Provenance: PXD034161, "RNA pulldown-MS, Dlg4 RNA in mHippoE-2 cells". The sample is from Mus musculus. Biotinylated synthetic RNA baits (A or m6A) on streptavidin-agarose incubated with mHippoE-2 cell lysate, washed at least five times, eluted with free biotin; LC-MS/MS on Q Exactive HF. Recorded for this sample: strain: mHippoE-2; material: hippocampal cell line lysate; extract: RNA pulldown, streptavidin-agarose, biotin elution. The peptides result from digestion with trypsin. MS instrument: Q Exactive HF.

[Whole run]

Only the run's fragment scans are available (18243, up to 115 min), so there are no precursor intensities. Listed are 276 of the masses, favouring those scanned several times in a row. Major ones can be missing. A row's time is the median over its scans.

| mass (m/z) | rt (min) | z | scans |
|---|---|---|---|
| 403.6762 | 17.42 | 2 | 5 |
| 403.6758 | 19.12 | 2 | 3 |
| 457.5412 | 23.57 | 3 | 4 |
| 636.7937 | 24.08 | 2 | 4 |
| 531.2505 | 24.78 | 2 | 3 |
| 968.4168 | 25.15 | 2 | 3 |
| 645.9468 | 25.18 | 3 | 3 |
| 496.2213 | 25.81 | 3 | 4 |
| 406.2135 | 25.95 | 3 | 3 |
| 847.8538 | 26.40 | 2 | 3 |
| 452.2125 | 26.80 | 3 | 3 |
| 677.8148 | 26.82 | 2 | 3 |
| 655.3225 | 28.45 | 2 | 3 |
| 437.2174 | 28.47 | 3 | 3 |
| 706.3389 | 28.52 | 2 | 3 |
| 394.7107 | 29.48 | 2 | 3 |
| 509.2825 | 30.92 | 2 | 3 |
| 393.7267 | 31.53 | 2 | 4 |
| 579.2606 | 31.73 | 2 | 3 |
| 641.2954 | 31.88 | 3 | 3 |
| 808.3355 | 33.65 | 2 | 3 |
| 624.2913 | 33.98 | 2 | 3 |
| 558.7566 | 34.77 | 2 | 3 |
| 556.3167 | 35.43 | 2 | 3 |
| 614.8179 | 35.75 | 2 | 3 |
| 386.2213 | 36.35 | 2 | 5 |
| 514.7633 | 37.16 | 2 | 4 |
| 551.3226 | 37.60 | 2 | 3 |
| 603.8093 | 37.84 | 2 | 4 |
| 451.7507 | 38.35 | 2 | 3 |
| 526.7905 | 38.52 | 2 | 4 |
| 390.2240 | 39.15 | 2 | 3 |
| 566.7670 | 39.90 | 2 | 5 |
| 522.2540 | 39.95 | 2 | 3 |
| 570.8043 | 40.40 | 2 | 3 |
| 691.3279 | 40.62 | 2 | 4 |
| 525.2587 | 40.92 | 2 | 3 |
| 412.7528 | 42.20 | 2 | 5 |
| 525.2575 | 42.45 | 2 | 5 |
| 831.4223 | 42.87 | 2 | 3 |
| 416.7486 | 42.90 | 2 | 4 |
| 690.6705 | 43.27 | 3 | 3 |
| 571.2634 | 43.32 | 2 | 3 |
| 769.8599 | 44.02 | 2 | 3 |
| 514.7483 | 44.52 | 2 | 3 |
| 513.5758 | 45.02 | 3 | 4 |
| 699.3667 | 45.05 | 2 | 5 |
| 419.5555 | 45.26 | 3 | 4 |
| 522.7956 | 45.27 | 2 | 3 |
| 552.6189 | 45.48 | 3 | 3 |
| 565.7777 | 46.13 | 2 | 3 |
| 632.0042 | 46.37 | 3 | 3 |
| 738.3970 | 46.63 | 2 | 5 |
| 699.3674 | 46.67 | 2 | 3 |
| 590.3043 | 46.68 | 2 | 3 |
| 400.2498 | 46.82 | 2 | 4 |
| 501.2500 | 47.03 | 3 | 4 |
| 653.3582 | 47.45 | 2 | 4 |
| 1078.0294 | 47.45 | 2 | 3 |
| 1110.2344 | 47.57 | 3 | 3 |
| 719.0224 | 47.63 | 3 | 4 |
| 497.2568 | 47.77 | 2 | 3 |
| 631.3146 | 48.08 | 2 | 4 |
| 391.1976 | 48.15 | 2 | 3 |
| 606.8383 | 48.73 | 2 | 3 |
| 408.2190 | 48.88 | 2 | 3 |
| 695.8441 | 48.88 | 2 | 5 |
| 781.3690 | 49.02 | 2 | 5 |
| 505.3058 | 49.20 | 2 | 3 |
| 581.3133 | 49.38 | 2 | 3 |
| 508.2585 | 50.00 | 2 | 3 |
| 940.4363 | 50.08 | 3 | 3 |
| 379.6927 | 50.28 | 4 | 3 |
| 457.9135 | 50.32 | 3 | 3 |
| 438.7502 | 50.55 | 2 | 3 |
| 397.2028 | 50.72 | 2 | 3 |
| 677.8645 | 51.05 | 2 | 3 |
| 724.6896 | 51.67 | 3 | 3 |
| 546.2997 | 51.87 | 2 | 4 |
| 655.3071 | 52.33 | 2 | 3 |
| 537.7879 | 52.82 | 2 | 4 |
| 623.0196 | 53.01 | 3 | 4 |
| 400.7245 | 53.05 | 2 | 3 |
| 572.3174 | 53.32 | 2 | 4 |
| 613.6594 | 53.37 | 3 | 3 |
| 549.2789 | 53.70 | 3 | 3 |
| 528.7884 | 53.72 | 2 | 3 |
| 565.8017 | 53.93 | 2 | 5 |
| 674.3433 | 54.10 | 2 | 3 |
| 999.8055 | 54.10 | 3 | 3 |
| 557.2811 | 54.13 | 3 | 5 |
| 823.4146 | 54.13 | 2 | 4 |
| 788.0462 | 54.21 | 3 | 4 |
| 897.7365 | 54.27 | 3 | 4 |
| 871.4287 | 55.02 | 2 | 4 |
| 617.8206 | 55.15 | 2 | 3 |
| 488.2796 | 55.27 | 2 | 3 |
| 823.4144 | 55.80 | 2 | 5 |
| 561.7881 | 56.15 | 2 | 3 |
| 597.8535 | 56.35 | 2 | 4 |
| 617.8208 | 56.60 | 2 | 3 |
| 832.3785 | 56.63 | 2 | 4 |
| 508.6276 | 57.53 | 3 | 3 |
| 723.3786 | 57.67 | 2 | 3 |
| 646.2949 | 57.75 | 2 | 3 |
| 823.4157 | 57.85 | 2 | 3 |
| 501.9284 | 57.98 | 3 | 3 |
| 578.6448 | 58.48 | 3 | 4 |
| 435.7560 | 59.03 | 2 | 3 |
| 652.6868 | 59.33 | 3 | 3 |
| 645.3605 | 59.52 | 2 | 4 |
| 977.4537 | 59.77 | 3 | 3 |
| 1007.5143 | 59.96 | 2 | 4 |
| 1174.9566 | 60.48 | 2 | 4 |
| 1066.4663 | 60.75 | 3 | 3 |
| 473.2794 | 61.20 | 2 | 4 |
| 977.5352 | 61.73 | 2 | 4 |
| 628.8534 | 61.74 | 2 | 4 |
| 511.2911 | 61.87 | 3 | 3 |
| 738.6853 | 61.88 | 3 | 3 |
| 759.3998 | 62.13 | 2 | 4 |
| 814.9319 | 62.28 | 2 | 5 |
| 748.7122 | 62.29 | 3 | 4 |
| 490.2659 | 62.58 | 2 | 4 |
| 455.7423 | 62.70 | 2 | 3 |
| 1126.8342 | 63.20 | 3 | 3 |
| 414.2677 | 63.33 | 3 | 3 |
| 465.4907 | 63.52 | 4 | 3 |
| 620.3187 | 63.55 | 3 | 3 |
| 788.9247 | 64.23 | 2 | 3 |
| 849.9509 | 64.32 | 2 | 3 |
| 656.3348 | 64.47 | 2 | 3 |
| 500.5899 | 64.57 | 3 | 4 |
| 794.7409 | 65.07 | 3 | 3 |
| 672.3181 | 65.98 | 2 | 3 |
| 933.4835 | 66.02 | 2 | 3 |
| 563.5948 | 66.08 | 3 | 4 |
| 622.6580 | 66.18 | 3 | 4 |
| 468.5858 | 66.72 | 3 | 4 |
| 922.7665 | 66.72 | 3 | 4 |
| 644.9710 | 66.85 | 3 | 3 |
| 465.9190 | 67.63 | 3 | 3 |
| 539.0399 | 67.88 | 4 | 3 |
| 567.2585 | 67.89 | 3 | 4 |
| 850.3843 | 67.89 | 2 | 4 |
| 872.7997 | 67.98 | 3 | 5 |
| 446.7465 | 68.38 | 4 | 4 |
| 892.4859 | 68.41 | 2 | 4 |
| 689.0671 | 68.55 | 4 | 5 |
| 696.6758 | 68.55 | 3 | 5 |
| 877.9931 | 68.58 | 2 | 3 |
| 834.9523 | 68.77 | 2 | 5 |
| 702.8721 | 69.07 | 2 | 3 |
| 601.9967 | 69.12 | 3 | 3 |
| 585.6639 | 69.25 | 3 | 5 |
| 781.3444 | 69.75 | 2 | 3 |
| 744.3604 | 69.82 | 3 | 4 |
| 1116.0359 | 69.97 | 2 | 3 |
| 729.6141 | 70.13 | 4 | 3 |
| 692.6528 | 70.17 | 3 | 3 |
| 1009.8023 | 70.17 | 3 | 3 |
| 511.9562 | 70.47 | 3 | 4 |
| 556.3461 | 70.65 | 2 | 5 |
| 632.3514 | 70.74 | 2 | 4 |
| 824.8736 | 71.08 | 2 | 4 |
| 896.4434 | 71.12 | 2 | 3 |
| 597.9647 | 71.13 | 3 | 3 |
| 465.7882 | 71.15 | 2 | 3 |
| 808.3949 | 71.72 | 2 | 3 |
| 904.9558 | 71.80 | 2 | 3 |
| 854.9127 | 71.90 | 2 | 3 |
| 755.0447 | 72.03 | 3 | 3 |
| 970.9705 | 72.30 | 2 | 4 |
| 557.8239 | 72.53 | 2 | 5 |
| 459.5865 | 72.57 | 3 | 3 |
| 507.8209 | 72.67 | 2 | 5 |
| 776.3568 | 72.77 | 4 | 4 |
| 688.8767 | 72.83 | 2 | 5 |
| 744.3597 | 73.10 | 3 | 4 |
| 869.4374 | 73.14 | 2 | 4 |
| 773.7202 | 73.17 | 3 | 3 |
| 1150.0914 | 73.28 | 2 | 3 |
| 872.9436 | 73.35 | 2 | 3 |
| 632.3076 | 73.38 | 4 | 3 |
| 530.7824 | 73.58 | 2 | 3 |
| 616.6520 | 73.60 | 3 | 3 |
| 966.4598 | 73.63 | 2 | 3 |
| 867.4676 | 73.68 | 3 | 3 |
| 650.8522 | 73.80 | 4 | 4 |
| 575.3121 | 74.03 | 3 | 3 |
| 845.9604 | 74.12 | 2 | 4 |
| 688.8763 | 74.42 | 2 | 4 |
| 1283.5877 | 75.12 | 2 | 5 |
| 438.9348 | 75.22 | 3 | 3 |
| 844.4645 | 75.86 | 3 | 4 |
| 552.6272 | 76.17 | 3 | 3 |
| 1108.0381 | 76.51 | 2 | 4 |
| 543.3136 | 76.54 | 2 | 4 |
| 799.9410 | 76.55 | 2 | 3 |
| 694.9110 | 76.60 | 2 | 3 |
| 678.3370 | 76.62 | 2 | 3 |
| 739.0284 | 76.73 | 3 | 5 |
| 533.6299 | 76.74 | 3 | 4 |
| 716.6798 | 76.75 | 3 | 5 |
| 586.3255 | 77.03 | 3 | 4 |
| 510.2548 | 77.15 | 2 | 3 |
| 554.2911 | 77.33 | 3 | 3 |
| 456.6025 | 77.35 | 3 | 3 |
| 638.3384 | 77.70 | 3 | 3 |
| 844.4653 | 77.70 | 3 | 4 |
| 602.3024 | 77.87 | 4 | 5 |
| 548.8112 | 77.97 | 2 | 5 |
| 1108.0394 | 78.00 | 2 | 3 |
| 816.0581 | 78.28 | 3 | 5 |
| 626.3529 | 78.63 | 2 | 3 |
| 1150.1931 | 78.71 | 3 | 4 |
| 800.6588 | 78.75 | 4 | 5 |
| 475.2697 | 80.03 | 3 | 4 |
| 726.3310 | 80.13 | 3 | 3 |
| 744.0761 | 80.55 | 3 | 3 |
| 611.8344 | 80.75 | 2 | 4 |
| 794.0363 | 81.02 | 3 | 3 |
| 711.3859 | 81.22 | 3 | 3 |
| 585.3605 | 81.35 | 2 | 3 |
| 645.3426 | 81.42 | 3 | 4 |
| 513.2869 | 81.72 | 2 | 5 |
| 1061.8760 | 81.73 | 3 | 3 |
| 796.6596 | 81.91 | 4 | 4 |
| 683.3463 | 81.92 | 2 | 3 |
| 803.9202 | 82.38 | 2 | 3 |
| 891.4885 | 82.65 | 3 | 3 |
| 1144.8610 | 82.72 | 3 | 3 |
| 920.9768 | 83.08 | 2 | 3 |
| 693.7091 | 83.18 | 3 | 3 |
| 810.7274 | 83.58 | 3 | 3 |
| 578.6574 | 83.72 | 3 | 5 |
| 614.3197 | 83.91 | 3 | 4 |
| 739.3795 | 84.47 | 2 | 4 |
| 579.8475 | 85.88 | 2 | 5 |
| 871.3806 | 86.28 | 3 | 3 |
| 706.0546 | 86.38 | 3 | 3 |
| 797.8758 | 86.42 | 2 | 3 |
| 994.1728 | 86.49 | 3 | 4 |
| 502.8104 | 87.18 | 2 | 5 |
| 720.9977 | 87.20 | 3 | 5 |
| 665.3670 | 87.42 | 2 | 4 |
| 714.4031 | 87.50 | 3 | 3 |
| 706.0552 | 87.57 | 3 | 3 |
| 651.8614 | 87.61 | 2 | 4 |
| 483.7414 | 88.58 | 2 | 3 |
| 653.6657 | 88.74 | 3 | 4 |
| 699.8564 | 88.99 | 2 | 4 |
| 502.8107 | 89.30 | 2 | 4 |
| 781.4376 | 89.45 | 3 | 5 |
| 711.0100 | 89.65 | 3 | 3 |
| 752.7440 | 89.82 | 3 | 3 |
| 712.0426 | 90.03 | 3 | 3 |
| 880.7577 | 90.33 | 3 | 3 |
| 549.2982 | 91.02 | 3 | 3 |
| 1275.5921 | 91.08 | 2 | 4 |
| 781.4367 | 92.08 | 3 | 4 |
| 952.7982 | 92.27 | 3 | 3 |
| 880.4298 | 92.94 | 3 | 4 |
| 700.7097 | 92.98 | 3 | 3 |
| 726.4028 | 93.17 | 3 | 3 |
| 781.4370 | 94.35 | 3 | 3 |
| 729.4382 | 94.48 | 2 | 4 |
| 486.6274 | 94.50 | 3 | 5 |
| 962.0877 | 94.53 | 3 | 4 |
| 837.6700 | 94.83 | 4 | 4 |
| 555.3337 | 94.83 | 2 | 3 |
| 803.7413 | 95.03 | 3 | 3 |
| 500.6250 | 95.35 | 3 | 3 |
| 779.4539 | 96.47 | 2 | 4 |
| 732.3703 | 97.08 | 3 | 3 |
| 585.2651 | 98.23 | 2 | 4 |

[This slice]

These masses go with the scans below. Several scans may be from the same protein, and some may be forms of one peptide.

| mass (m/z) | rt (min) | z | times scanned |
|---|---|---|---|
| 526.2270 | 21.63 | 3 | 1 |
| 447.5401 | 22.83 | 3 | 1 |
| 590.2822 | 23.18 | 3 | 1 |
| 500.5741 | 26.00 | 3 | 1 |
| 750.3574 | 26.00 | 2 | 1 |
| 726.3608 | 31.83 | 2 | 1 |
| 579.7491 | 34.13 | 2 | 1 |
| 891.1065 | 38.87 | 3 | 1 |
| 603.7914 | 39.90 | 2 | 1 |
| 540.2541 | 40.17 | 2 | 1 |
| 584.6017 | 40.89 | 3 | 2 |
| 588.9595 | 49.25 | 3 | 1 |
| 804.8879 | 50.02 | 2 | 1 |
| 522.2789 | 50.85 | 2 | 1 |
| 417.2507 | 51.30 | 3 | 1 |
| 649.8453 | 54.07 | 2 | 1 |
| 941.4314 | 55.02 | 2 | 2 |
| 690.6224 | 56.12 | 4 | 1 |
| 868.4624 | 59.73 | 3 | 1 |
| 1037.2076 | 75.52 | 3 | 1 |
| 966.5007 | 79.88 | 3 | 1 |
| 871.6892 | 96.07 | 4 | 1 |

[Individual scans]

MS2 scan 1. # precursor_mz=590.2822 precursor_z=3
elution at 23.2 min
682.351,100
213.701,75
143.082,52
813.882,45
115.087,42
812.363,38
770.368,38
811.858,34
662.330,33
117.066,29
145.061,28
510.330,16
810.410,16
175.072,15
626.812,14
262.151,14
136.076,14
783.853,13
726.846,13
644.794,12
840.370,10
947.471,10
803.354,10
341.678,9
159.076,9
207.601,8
Peptide call: AASSEAAPHHQPPPESR
How sure: 99%
Other contenders: none
Explained peaks: [(682.35, "y6"), (143.08, "b2"), (813.88, "y15^2+"), (115.09, "a2"), (770.37, "y14^2+"), (662.33, "y12^2+"), (810.41, "y7"), (175.07, "internal SS"), (626.81, "y11^2+"), (262.15, "y2"), (726.85, "y13^2+"), (947.47, "y8"), (341.68, "y6^2+"), (159.08, "internal AS")]

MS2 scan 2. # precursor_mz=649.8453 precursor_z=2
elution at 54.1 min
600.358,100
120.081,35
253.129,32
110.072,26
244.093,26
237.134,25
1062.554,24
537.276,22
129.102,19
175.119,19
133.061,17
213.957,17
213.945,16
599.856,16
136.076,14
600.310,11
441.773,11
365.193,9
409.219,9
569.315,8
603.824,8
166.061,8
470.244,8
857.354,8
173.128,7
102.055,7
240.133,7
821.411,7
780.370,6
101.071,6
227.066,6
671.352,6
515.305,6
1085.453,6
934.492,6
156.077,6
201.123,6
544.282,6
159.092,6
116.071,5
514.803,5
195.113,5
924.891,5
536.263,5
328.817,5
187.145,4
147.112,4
Peptide call: VHQLAEEFGLR
How sure: 99%
Other contenders: none
Explained peaks: [(120.08, "imm. F"), (110.07, "imm. H"), (237.13, "b2"), (1062.55, "y9"), (175.12, "y1"), (600.31, "y10^2+"), (365.19, "b3"), (102.06, "imm. E"), (821.41, "y7"), (101.07, "imm. Q"), (934.49, "y8")]

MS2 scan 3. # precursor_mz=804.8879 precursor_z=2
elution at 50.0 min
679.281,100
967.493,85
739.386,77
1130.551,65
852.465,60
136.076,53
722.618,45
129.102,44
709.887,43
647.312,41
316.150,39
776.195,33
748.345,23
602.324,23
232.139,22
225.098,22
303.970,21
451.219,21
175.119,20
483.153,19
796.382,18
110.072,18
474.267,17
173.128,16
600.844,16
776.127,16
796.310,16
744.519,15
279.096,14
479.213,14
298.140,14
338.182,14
Peptide call: LSDYYDIHQEIGR
How sure: 99%
Other contenders: none
Explained peaks: [(967.49, "y8"), (739.39, "y6"), (1130.55, "y9"), (852.47, "y7"), (136.08, "imm. Y"), (647.31, "y10^2+"), (316.15, "b3"), (748.35, "y12^2+"), (602.32, "y5"), (232.14, "y2"), (451.22, "a4"), (175.12, "y1"), (110.07, "imm. H"), (474.27, "y4"), (173.13, "a2"), (279.10, "internal DY"), (479.21, "b4"), (298.14, "b3-H2O")]

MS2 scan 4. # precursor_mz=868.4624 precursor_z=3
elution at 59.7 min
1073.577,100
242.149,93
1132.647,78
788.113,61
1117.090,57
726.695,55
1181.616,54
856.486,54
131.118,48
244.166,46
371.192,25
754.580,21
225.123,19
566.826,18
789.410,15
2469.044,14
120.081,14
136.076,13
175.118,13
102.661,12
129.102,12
Peptide call: LQESPSLSALSETQPPSPARPSVPK
How sure: 90%
Other contenders: none
Explained peaks: [(1073.58, "y21^2+"), (242.15, "b2"), (1132.65, "y11"), (1117.09, "y22^2+"), (1181.62, "y23^2+"), (244.17, "y2"), (371.19, "b3"), (225.12, "b2-NH3"), (566.83, "y11^2+"), (789.41, "y15^2+"), (129.10, "y1-H2O")]

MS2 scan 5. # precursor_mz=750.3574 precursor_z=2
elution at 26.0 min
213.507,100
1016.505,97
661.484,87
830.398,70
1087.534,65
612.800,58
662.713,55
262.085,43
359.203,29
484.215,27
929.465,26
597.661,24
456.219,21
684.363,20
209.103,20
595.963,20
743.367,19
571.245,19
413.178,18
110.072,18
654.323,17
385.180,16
Peptide call: SSTHASVSPASEPSR
How sure: 99%
Other contenders: none
Explained peaks: [(1016.51, "y10"), (830.40, "y8"), (1087.53, "y11"), (612.80, "y12^2+"), (359.20, "y3"), (484.22, "b5"), (929.47, "y9"), (456.22, "a5"), (209.10, "internal HA"), (743.37, "y7"), (571.25, "b6"), (413.18, "b4"), (110.07, "imm. H"), (654.32, "y13-H2O^2+"), (385.18, "a4")]

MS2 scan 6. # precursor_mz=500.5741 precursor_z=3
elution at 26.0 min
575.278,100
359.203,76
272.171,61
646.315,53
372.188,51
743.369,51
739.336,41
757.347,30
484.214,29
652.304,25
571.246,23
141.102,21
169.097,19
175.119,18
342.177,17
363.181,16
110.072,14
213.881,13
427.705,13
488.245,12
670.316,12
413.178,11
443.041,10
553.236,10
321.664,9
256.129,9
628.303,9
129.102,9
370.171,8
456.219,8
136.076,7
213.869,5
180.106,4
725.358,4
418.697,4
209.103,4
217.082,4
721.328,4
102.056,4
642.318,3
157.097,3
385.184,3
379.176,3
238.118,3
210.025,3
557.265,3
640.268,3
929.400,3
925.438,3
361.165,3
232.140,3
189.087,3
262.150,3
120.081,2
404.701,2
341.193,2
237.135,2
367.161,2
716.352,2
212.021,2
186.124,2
Same neutral mass as scan 5, at another charge and at about the same time. Recurring here: scan 5's b4, b5, b6, y3 and y7.
Peptide call: SSTHASVSPASEPSR
How sure: 99%
Other contenders: none
Explained peaks: [(575.28, "y5"), (359.20, "y3"), (646.32, "y6"), (372.19, "y7^2+"), (743.37, "y7"), (739.34, "b8-H2O"), (757.35, "b8"), (484.21, "b5"), (652.30, "b7-H2O"), (571.25, "b6"), (141.10, "internal PA-CO"), (169.10, "internal PA"), (175.12, "y1"), (342.18, "y3-NH3"), (363.18, "y7-H2O^2+"), (110.07, "imm. H"), (427.71, "b9^2+"), (488.25, "y4"), (670.32, "b7"), (413.18, "b4"), (553.24, "b6-H2O"), (256.13, "internal SPA"), (628.30, "y6-H2O"), (370.17, "b8-H2O^2+"), (456.22, "a5"), (180.11, "y3^2+"), (725.36, "y7-H2O"), (418.70, "b9-H2O^2+"), (209.10, "internal HA"), (217.08, "internal SE"), (102.06, "imm. E"), (642.32, "a7"), (385.18, "a4"), (379.18, "b8^2+"), (238.12, "internal SPA-H2O"), (557.27, "y5-H2O"), (925.44, "b10"), (189.09, "internal ST"), (262.15, "y2"), (341.19, "y3-H2O")]

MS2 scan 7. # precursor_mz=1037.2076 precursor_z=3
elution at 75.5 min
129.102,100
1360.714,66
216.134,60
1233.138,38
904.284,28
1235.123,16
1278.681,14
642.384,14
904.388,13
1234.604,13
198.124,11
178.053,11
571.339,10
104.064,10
Peptide call: SSSKPSAPSEPVQLLEHGPPLEEAPAVLDK
How sure: 60%
Other contenders: something unlisted, probability 40%
Explained peaks: [(129.10, "y1-H2O"), (1360.71, "y26^2+"), (1233.14, "y23^2+"), (1278.68, "y12"), (642.38, "y6"), (1234.60, "b24^2+")]

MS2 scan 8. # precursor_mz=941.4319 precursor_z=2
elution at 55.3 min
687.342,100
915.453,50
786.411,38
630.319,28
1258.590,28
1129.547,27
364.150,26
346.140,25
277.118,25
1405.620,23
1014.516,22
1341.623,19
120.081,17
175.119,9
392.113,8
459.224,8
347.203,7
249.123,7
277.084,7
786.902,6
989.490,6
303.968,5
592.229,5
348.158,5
Peptide call: FESIM(+15.99)EDVEVGPGETAR
How sure: 99%
Other contenders: none
Explained peaks: [(687.34, "y7"), (915.45, "y9"), (786.41, "y8"), (630.32, "y6"), (1258.59, "y12"), (1129.55, "y11"), (364.15, "b3"), (346.14, "b3-H2O"), (277.12, "b2"), (1405.62, "y13"), (1014.52, "y10"), (1341.62, "y13-CH4SO"), (120.08, "imm. F"), (175.12, "y1"), (392.11, "internal M(+15.99)ED"), (459.22, "b4-H2O"), (347.20, "y3"), (249.12, "a2"), (277.08, "internal M(+15.99)E"), (348.16, "internal SIM(+15.99)")]

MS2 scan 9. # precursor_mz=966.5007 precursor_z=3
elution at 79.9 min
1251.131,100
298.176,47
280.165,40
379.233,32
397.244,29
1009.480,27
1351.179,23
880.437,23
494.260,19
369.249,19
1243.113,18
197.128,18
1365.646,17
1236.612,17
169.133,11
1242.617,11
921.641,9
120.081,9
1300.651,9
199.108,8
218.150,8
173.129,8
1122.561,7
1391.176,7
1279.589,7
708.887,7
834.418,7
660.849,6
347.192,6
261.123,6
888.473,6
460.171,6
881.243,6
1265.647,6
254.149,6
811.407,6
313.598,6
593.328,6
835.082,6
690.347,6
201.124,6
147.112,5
Peptide call: VPTVPPRPGSSLSGSIENLESEAVFEAK
How sure: 90%
Other contenders: none
Explained peaks: [(1251.13, "y24^2+"), (298.18, "b3"), (280.17, "b3-H2O"), (379.23, "b4-H2O"), (397.24, "b4"), (1009.48, "y9"), (1351.18, "y26^2+"), (880.44, "y8"), (494.26, "y4"), (369.25, "a4"), (1243.11, "y24-NH3^2+ 13C"), (197.13, "b2"), (1365.65, "y12"), (1236.61, "y11"), (169.13, "a2"), (1242.62, "y24-NH3^2+"), (120.08, "imm. F"), (1300.65, "y25^2+"), (199.11, "internal PT"), (218.15, "y2"), (1122.56, "y10"), (347.19, "y3"), (888.47, "b18^2+"), (593.33, "y5"), (201.12, "y2-NH3"), (147.11, "y1")]

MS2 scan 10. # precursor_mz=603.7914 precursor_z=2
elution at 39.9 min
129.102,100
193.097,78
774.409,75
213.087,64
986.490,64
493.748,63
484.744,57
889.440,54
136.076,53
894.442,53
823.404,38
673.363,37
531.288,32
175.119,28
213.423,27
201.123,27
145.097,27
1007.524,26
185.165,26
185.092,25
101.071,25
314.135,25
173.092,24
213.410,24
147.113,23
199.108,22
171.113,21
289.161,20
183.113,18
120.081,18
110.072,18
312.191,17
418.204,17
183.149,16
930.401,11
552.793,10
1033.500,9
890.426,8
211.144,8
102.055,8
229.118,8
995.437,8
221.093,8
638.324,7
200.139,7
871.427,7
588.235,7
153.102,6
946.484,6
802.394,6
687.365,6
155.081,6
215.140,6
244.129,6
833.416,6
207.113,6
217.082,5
Peptide call: GYPDTAALENR
How sure: 99%
Other contenders: none
Explained peaks: [(193.10, "a2"), (774.41, "y7"), (213.09, "internal PD"), (986.49, "y9"), (493.75, "y9^2+"), (484.74, "y9-H2O^2+"), (889.44, "y8"), (136.08, "imm. Y"), (673.36, "y6"), (531.29, "y4"), (175.12, "y1"), (145.10, "internal TA-CO"), (185.09, "internal PD-CO"), (314.14, "internal PDT"), (173.09, "internal TA"), (289.16, "y2"), (418.20, "y3"), (102.06, "imm. E"), (221.09, "b2"), (871.43, "y8-H2O"), (155.08, "internal TA-H2O"), (244.13, "internal TAA"), (217.08, "internal DT")]

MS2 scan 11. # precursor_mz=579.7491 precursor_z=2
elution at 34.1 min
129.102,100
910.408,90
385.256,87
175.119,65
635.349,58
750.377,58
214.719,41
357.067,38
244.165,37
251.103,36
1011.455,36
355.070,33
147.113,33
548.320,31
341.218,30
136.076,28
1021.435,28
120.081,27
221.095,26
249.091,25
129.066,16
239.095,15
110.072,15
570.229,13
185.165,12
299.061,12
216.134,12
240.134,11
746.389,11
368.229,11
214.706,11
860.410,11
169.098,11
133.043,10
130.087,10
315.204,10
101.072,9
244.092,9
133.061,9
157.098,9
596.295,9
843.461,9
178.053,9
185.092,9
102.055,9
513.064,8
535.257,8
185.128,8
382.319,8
Peptide call: M(+15.99)TC(+57.02)DSYPIR
How sure: 99%
Other contenders: none
Explained peaks: [(910.41, "y7"), (385.26, "y3"), (175.12, "y1"), (635.35, "y5"), (750.38, "y6"), (251.10, "internal SY"), (1011.46, "y8"), (548.32, "y4"), (136.08, "imm. Y"), (221.10, "a2"), (249.09, "b2"), (368.23, "y3-NH3"), (133.04, "imm. C(cam)"), (185.09, "b2-CH4SO")]

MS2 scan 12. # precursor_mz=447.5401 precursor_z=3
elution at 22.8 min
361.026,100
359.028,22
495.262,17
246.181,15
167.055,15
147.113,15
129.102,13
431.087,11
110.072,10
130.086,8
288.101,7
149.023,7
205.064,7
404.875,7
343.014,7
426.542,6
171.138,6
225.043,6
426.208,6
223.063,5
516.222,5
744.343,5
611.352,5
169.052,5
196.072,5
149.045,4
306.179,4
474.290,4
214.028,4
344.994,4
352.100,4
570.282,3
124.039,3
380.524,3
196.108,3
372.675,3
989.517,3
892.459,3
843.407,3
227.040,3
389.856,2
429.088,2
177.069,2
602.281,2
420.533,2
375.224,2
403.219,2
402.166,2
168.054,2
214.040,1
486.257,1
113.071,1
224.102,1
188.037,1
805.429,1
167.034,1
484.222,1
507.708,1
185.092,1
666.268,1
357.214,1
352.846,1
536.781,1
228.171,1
Peptide call: M(+15.99)GM(+15.99)PSGHHVEVK
How sure: 99%
Other contenders: none
Explained peaks: [(495.26, "y9^2+"), (246.18, "y2"), (147.11, "y1"), (129.10, "y1-H2O"), (110.07, "imm. H"), (130.09, "y1-NH3"), (288.10, "b3-CH4SO"), (205.06, "b2"), (426.54, "precursor-CH4SO^3+ 13C"), (426.21, "precursor-CH4SO^3+"), (611.35, "y5"), (306.18, "y5^2+"), (474.29, "y4"), (352.10, "b3"), (989.52, "y9"), (892.46, "y8"), (177.07, "a2"), (375.22, "y3"), (403.22, "y7^2+"), (486.26, "y9-H2O^2+"), (805.43, "y7"), (666.27, "b7-CH4SO"), (357.21, "y3-H2O"), (228.17, "y2-H2O")]

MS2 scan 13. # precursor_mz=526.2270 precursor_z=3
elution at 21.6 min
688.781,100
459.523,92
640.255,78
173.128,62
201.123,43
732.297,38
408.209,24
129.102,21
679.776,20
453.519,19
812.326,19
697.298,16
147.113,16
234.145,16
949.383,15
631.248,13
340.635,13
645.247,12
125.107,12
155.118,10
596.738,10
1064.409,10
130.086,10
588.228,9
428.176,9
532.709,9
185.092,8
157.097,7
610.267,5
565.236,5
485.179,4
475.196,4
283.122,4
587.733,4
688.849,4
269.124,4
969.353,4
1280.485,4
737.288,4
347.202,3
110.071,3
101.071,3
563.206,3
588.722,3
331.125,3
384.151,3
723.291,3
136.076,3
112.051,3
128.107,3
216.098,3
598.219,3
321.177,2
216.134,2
Peptide call: LSPSQDHDSSDSSSK
How sure: 99%
Other contenders: none
Explained peaks: [(688.78, "y13^2+"), (459.52, "y13^3+"), (640.26, "y12^2+"), (173.13, "a2"), (201.12, "b2"), (732.30, "y14^2+"), (408.21, "y4"), (129.10, "y1-H2O"), (679.78, "y13-H2O^2+"), (812.33, "y8"), (697.30, "y7"), (147.11, "y1"), (234.15, "y2"), (949.38, "y9"), (631.25, "y12-H2O^2+"), (596.74, "y11^2+"), (1064.41, "y10"), (130.09, "y1-NH3"), (588.23, "y11-NH3^2+"), (428.18, "internal PSQD"), (532.71, "y10^2+"), (185.09, "internal SP"), (157.10, "internal SP-CO"), (610.27, "y6"), (565.24, "internal PSQDH"), (475.20, "y9^2+"), (587.73, "y11-H2O^2+"), (110.07, "imm. H"), (101.07, "imm. Q"), (331.13, "internal SQD"), (723.29, "y14-H2O^2+"), (216.10, "internal SQ"), (321.18, "y3"), (216.13, "y2-H2O")]

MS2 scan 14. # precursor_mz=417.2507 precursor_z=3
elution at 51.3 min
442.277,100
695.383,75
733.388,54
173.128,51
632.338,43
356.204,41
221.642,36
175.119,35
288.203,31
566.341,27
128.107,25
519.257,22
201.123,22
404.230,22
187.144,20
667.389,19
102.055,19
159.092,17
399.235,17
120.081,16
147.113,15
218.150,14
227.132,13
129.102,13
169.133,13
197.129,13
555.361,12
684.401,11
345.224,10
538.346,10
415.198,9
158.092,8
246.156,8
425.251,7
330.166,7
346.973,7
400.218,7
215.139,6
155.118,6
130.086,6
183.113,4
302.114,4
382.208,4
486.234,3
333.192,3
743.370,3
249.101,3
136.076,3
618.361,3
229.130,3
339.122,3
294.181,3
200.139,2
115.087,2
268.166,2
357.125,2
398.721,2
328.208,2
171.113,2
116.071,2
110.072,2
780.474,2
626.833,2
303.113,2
Peptide call: RAGAPLEIPVAR
How sure: 99%
Other contenders: none
Explained peaks: [(442.28, "y4"), (695.38, "b7"), (356.20, "b4"), (221.64, "y4^2+"), (175.12, "y1"), (566.34, "b6"), (667.39, "a7"), (102.06, "imm. E"), (227.13, "b5^2+"), (169.13, "internal PV-CO"), (197.13, "internal PV"), (555.36, "y5"), (684.40, "y6"), (345.22, "y3"), (538.35, "a6"), (158.09, "y1-NH3"), (246.16, "y2"), (425.25, "y4-NH3"), (229.13, "y2-NH3"), (268.17, "internal PVA"), (328.21, "a4"), (171.11, "internal VA")]

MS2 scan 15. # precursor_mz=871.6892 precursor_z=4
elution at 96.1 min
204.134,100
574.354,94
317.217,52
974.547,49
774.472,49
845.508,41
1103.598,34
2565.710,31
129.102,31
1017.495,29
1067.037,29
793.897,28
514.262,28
Peptide call: GKNEDIDRVPFLNSYIDGVTM(+15.99)EEATVSGILGK
How sure: 90%
Other contenders: none
Explained peaks: [(204.13, "y2"), (574.35, "y6"), (317.22, "y3"), (974.55, "y10"), (774.47, "y8"), (845.51, "y9"), (1103.60, "y11"), (129.10, "y1-H2O"), (1017.50, "b18^2+"), (1067.04, "b19^2+"), (514.26, "b9^2+")]

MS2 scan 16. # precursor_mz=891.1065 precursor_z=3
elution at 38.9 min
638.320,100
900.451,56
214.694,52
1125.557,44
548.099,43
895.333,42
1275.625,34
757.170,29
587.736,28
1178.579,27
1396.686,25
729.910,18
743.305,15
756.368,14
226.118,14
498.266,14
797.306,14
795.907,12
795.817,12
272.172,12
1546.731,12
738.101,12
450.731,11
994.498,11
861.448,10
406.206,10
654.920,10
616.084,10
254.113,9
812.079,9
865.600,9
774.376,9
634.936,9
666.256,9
Peptide call: RSPASSGSVAPQPSSPPSPAQAEPEPR
How sure: 90%
Other contenders: none
Explained peaks: [(638.32, "y12^2+"), (900.45, "b10"), (1125.56, "b12"), (1275.63, "y12"), (1178.58, "y11"), (1396.69, "b15"), (226.12, "internal PQ"), (498.27, "y4"), (795.91, "b17^2+"), (272.17, "y2"), (1546.73, "y15"), (450.73, "b10^2+"), (994.50, "y9"), (406.21, "b9-H2O^2+")]

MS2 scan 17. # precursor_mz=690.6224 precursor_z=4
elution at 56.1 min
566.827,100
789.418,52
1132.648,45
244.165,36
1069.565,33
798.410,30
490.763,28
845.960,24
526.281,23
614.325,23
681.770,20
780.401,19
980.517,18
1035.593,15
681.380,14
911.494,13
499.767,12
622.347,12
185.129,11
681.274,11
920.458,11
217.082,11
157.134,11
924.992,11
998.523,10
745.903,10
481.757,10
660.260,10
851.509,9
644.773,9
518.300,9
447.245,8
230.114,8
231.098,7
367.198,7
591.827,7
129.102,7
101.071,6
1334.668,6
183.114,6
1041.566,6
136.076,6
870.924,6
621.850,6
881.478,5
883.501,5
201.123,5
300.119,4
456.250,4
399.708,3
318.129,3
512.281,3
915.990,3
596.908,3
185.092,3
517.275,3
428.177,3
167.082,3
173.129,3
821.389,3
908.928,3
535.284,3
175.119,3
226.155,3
Relative to scan 4, the neutral mass is about 156.10 Da heavier. Recurring here: that scan's y2, y11, y11^2+ and y15^2+.
Peptide call: RLQESPSLSALSETQPPSPARPSVPK
How sure: 90%
Other contenders: none
Explained peaks: [(566.83, "y11^2+"), (789.42, "y15^2+"), (1132.65, "y11"), (244.17, "y2"), (1069.57, "b10"), (798.41, "b7"), (490.76, "b9-H2O^2+"), (845.96, "y16^2+"), (526.28, "b10-H2O^2+"), (614.33, "b5"), (780.40, "b7-H2O"), (980.52, "b9-H2O"), (1035.59, "y10"), (681.38, "y13^2+"), (911.49, "b8"), (499.77, "b9^2+"), (622.35, "y12-NH3^2+"), (185.13, "internal AL"), (217.08, "internal ES"), (157.13, "internal AL-CO"), (924.99, "y18^2+"), (998.52, "b9"), (745.90, "y14^2+"), (851.51, "y8"), (518.30, "y10^2+"), (447.25, "b8-H2O^2+"), (230.11, "internal TQ"), (231.10, "internal ET"), (591.83, "b11^2+"), (129.10, "y1-H2O"), (101.07, "imm. Q"), (183.11, "internal SL-H2O"), (1041.57, "a10"), (621.85, "y12-H2O^2+"), (881.48, "y17^2+"), (883.50, "a8"), (201.12, "internal SL"), (300.12, "internal SET-H2O"), (456.25, "b8^2+"), (399.71, "b7^2+"), (318.13, "internal SET"), (915.99, "y18-H2O^2+"), (185.09, "internal SP"), (167.08, "internal SP-H2O"), (173.13, "internal SL-CO"), (535.28, "b10^2+"), (226.16, "y2-H2O")]

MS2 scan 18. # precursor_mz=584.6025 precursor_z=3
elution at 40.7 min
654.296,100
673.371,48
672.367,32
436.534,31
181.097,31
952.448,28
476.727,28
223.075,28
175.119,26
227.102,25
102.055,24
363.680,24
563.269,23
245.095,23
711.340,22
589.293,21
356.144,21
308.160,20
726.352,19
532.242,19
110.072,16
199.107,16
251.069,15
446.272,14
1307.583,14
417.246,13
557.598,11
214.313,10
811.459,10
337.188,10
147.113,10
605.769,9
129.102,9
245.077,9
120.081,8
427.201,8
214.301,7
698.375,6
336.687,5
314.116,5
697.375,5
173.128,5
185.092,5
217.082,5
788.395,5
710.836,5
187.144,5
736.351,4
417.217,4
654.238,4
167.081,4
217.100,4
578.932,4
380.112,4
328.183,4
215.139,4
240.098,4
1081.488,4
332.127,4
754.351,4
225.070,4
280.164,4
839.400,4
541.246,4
Peptide call: M(+15.99)PSIPEEPEHGDLER
How sure: 99%
Other contenders: none
Explained peaks: [(654.30, "y11^2+"), (181.10, "b2-CH4SO"), (952.45, "y8"), (476.73, "y8^2+"), (175.12, "y1"), (227.10, "internal PE"), (102.06, "imm. E"), (363.68, "y6^2+"), (563.27, "precursor-CH4SO^3+"), (245.10, "b2"), (589.29, "y5"), (356.14, "internal PEE"), (726.35, "y6"), (532.24, "y9-H2O^2+"), (110.07, "imm. H"), (199.11, "internal PE-CO"), (1307.58, "y11"), (417.25, "y3"), (605.77, "y10^2+"), (427.20, "b4-H2O"), (314.12, "b3-H2O"), (185.09, "internal PS"), (710.84, "y12^2+"), (736.35, "b7-CH4SO"), (167.08, "internal PS-H2O"), (217.10, "a2"), (1081.49, "y9"), (332.13, "b3"), (754.35, "y13^2+"), (541.25, "y9^2+")]

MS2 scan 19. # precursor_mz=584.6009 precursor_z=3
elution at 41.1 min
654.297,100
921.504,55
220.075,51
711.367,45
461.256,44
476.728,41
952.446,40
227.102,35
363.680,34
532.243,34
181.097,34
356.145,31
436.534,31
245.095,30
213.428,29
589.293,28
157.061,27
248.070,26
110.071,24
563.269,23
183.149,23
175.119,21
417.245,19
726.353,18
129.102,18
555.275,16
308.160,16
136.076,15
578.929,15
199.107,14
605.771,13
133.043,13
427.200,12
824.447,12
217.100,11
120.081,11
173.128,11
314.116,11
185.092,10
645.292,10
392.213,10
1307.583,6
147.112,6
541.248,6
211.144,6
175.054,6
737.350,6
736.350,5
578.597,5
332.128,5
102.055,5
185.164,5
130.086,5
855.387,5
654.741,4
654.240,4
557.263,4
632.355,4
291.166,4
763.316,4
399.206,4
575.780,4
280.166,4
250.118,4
Same precursor as scan 18 and at about the same time. Shared peaks include scan 18's y6, y6^2+, y8, y8^2+, y9^2+, y10^2+, y11 and y11^2+.
Peptide call: M(+15.99)PSIPEEPEHGDLER
How sure: 99%
Other contenders: none
Explained peaks: [(654.30, "y11^2+"), (476.73, "y8^2+"), (952.45, "y8"), (227.10, "internal PE"), (363.68, "y6^2+"), (532.24, "y9-H2O^2+"), (181.10, "b2-CH4SO"), (356.15, "internal PEE"), (245.10, "b2"), (589.29, "y5"), (110.07, "imm. H"), (563.27, "precursor-CH4SO^3+"), (183.15, "internal IP-CO"), (175.12, "y1"), (417.25, "y3"), (726.35, "y6"), (578.93, "precursor-NH3^3+"), (199.11, "internal PE-CO"), (605.77, "y10^2+"), (427.20, "b4-H2O"), (217.10, "a2"), (314.12, "b3-H2O"), (185.09, "internal PS"), (645.29, "y11-H2O^2+"), (1307.58, "y11"), (541.25, "y9^2+"), (211.14, "internal IP"), (736.35, "b7-CH4SO"), (578.60, "precursor-H2O^3+"), (332.13, "b3"), (102.06, "imm. E"), (855.39, "y7")]
Another precursor seems to contribute: C(+57.02)SPIGVYTSGK [z=2] - y1 147.11, b2 248.07, y3 291.17, y4 392.21, y5 555.28, y7 711.37, y8 824.45, y9 921.50

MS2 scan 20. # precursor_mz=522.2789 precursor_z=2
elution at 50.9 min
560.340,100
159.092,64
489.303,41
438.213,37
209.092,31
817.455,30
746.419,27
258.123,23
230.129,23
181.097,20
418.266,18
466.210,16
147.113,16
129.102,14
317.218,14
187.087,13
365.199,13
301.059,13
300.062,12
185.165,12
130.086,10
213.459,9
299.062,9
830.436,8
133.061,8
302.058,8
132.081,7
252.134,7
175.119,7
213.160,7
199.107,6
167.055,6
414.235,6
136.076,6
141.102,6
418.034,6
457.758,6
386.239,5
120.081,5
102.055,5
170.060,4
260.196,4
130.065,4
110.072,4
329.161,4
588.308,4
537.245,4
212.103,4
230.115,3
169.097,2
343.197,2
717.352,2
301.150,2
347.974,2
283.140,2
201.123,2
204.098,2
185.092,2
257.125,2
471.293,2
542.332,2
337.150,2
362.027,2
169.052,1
Peptide call: EPAWAATGLK
How sure: 99%
Other contenders: none
Explained peaks: [(560.34, "y6"), (159.09, "imm. W"), (489.30, "y5"), (209.09, "b2-H2O"), (817.46, "y8"), (746.42, "y7"), (258.12, "internal AW"), (230.13, "internal AW-CO"), (418.27, "y4"), (466.21, "b4-H2O"), (147.11, "y1"), (129.10, "y1-H2O"), (317.22, "y3"), (365.20, "y7-NH3^2+"), (130.09, "y1-NH3"), (199.11, "a2"), (141.10, "internal PA-CO"), (457.76, "y9^2+"), (102.06, "a1"), (260.20, "y2"), (329.16, "internal AWA"), (537.25, "b5-H2O"), (212.10, "internal ATG-H2O"), (230.12, "internal ATG"), (169.10, "internal PA"), (343.20, "internal ATGL"), (301.15, "internal AATG"), (471.29, "y5-H2O"), (542.33, "y6-H2O")]

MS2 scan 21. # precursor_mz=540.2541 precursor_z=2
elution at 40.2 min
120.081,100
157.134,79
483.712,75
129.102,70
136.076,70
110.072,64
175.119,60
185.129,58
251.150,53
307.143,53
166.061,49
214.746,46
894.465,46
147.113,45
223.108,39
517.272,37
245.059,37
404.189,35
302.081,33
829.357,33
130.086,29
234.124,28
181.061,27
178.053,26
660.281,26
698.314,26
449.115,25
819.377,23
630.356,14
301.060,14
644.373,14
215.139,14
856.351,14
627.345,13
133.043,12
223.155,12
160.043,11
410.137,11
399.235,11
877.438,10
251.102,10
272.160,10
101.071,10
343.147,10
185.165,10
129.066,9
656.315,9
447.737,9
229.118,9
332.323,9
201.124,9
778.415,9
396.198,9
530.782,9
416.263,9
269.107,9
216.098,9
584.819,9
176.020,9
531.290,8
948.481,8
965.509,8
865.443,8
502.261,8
Peptide call: IHMDYIC(+57.02)K
How sure: 99%
Other contenders: none
Explained peaks: [(483.71, "y7^2+"), (129.10, "y1-H2O"), (136.08, "imm. Y"), (110.07, "imm. H"), (251.15, "b2"), (307.14, "y2"), (147.11, "y1"), (829.36, "y6"), (130.09, "y1-NH3"), (660.28, "b5"), (698.31, "y5"), (133.04, "imm. C(cam)"), (223.16, "a2"), (410.14, "internal MDY")]

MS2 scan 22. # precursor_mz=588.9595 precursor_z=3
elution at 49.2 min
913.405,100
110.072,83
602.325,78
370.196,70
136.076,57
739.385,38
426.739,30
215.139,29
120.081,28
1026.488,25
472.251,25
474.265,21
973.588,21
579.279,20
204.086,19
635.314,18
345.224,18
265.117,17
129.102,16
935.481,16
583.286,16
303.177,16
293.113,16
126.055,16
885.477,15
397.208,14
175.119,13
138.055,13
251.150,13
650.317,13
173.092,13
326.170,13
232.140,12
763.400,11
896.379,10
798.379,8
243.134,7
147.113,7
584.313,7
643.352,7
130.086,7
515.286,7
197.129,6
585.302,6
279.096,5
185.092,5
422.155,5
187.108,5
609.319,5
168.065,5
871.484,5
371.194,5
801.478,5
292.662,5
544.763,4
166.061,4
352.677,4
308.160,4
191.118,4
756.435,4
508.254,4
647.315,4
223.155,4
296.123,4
Relative to scan 3, this peptide measures about 156.10 Da heavier. Shared peaks include that scan's y1, y2, y4, y5, y6 and y10^2+. Moved by the same mass: that scan's b3 to 472.25 (b4 here), b4 to 635.31 (b5 here).
Peptide call: RLSDYYDIHQEIGR
How sure: 99%
Other contenders: none
Explained peaks: [(913.41, "b7"), (110.07, "imm. H"), (602.33, "y5"), (370.20, "y6^2+"), (136.08, "imm. Y"), (739.39, "y6"), (426.74, "y7^2+"), (215.14, "internal EI-CO"), (1026.49, "b8"), (472.25, "b4"), (474.27, "y4"), (635.31, "b5"), (345.22, "y3"), (583.29, "precursor-NH3^3+"), (175.12, "y1"), (251.15, "internal IH"), (232.14, "y2"), (896.38, "b7-NH3"), (798.38, "b6"), (243.13, "internal EI"), (584.31, "y5-H2O"), (585.30, "y5-NH3"), (279.10, "internal DY"), (371.19, "internal QEI"), (292.66, "y5-H2O^2+"), (508.25, "internal IHQE"), (647.32, "y10^2+"), (223.16, "internal IH-CO")]

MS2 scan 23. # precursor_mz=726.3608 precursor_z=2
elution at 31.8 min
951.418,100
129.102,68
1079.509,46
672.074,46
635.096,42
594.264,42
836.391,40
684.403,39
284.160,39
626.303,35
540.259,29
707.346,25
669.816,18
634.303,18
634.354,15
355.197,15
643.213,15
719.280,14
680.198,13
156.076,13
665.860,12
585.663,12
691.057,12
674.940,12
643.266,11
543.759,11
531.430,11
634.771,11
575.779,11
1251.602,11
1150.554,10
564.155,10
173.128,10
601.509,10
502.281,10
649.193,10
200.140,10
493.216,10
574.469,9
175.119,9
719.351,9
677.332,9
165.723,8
Peptide call: LSTAKDELTC(+57.02)SAR
How sure: 99%
Other contenders: none
Explained peaks: [(951.42, "y8"), (1079.51, "y9"), (594.26, "y5"), (836.39, "y7"), (284.16, "b3-H2O"), (626.30, "y11^2+"), (540.26, "y9^2+"), (707.35, "y6"), (669.82, "y12^2+"), (355.20, "b4-H2O"), (575.78, "y10^2+"), (1251.60, "y11"), (1150.55, "y10"), (173.13, "a2"), (200.14, "internal AK"), (493.22, "y4"), (175.12, "y1")]

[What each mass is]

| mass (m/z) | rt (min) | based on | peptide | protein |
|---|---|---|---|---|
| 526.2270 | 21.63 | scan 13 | LSPSQDHDSSDSSSK | Speg |
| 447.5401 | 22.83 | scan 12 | M(+15.99)GM(+15.99)PSGHHVEVK | Zc3hav1 |
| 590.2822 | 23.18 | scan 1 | AASSEAAPHHQPPPESR | Speg |
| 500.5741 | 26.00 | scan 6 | SSTHASVSPASEPSR | Zc3hav1 |
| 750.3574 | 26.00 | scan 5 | SSTHASVSPASEPSR | Zc3hav1 |
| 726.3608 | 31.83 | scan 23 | LSTAKDELTC(+57.02)SAR | Speg |
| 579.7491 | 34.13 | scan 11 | M(+15.99)TC(+57.02)DSYPIR | Zc3hav1 |
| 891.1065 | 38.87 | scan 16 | RSPASSGSVAPQPSSPPSPAQAEPEPR | Ighmbp2 |
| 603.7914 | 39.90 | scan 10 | GYPDTAALENR | Ncor2 |
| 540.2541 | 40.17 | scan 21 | IHMDYIC(+57.02)K | Zc3hav1 |
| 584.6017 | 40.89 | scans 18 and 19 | M(+15.99)PSIPEEPEHGDLER | Speg |
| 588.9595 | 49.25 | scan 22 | RLSDYYDIHQEIGR | Speg |
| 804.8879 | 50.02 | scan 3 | LSDYYDIHQEIGR | Speg |
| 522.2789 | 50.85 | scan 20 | EPAWAATGLK | Speg |
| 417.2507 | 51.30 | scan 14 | RAGAPLEIPVAR | Speg |
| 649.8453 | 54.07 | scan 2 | VHQLAEEFGLR | Ighmbp2 |
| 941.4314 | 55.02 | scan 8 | FESIM(+15.99)EDVEVGPGETAR | Speg |
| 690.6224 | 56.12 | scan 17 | RLQESPSLSALSETQPPSPARPSVPK | Speg |
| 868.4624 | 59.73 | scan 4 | LQESPSLSALSETQPPSPARPSVPK | Speg |
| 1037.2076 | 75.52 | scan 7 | SSSKPSAPSEPVQLLEHGPPLEEAPAVLDK (uncertain) | Speg, if the peptide is right |
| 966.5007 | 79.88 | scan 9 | VPTVPPRPGSSLSGSIENLESEAVFEAK | Speg |
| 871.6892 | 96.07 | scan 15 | GKNEDIDRVPFLNSYIDGVTM(+15.99)EEATVSGILGK | Zc3hav1 |

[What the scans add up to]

- Scans 1, 3, 4, 8, 9, 13, 14, 17, 18, 19, 20, 22 and 23: 12 peptides of Striated muscle-specific serine/threonine-protein kinase (Speg, Q62407). These scans cover residues 857-871, 1048-1060, 1175-1189, 1346-1355, 1492-1508, 1601-1614, 2112-2128, 2149-2160, 2165-2190 and 2313-2340 of its 3262 residues. Scan 7 may belong here too.
- Scans 2 and 16: 2 peptides of DNA-binding protein SMUBP-2 (Ighmbp2, P40694). These scans cover residues 756-766 and 783-809 of its 993 residues.
- Scans 5, 6, 11, 12, 15 and 21: 5 peptides of Zinc finger CCCH-type antiviral protein 1 (Zc3hav1, Q3UPF5). These scans cover residues 369-412, 557-571, 669-677 and 883-890 of its 946 residues.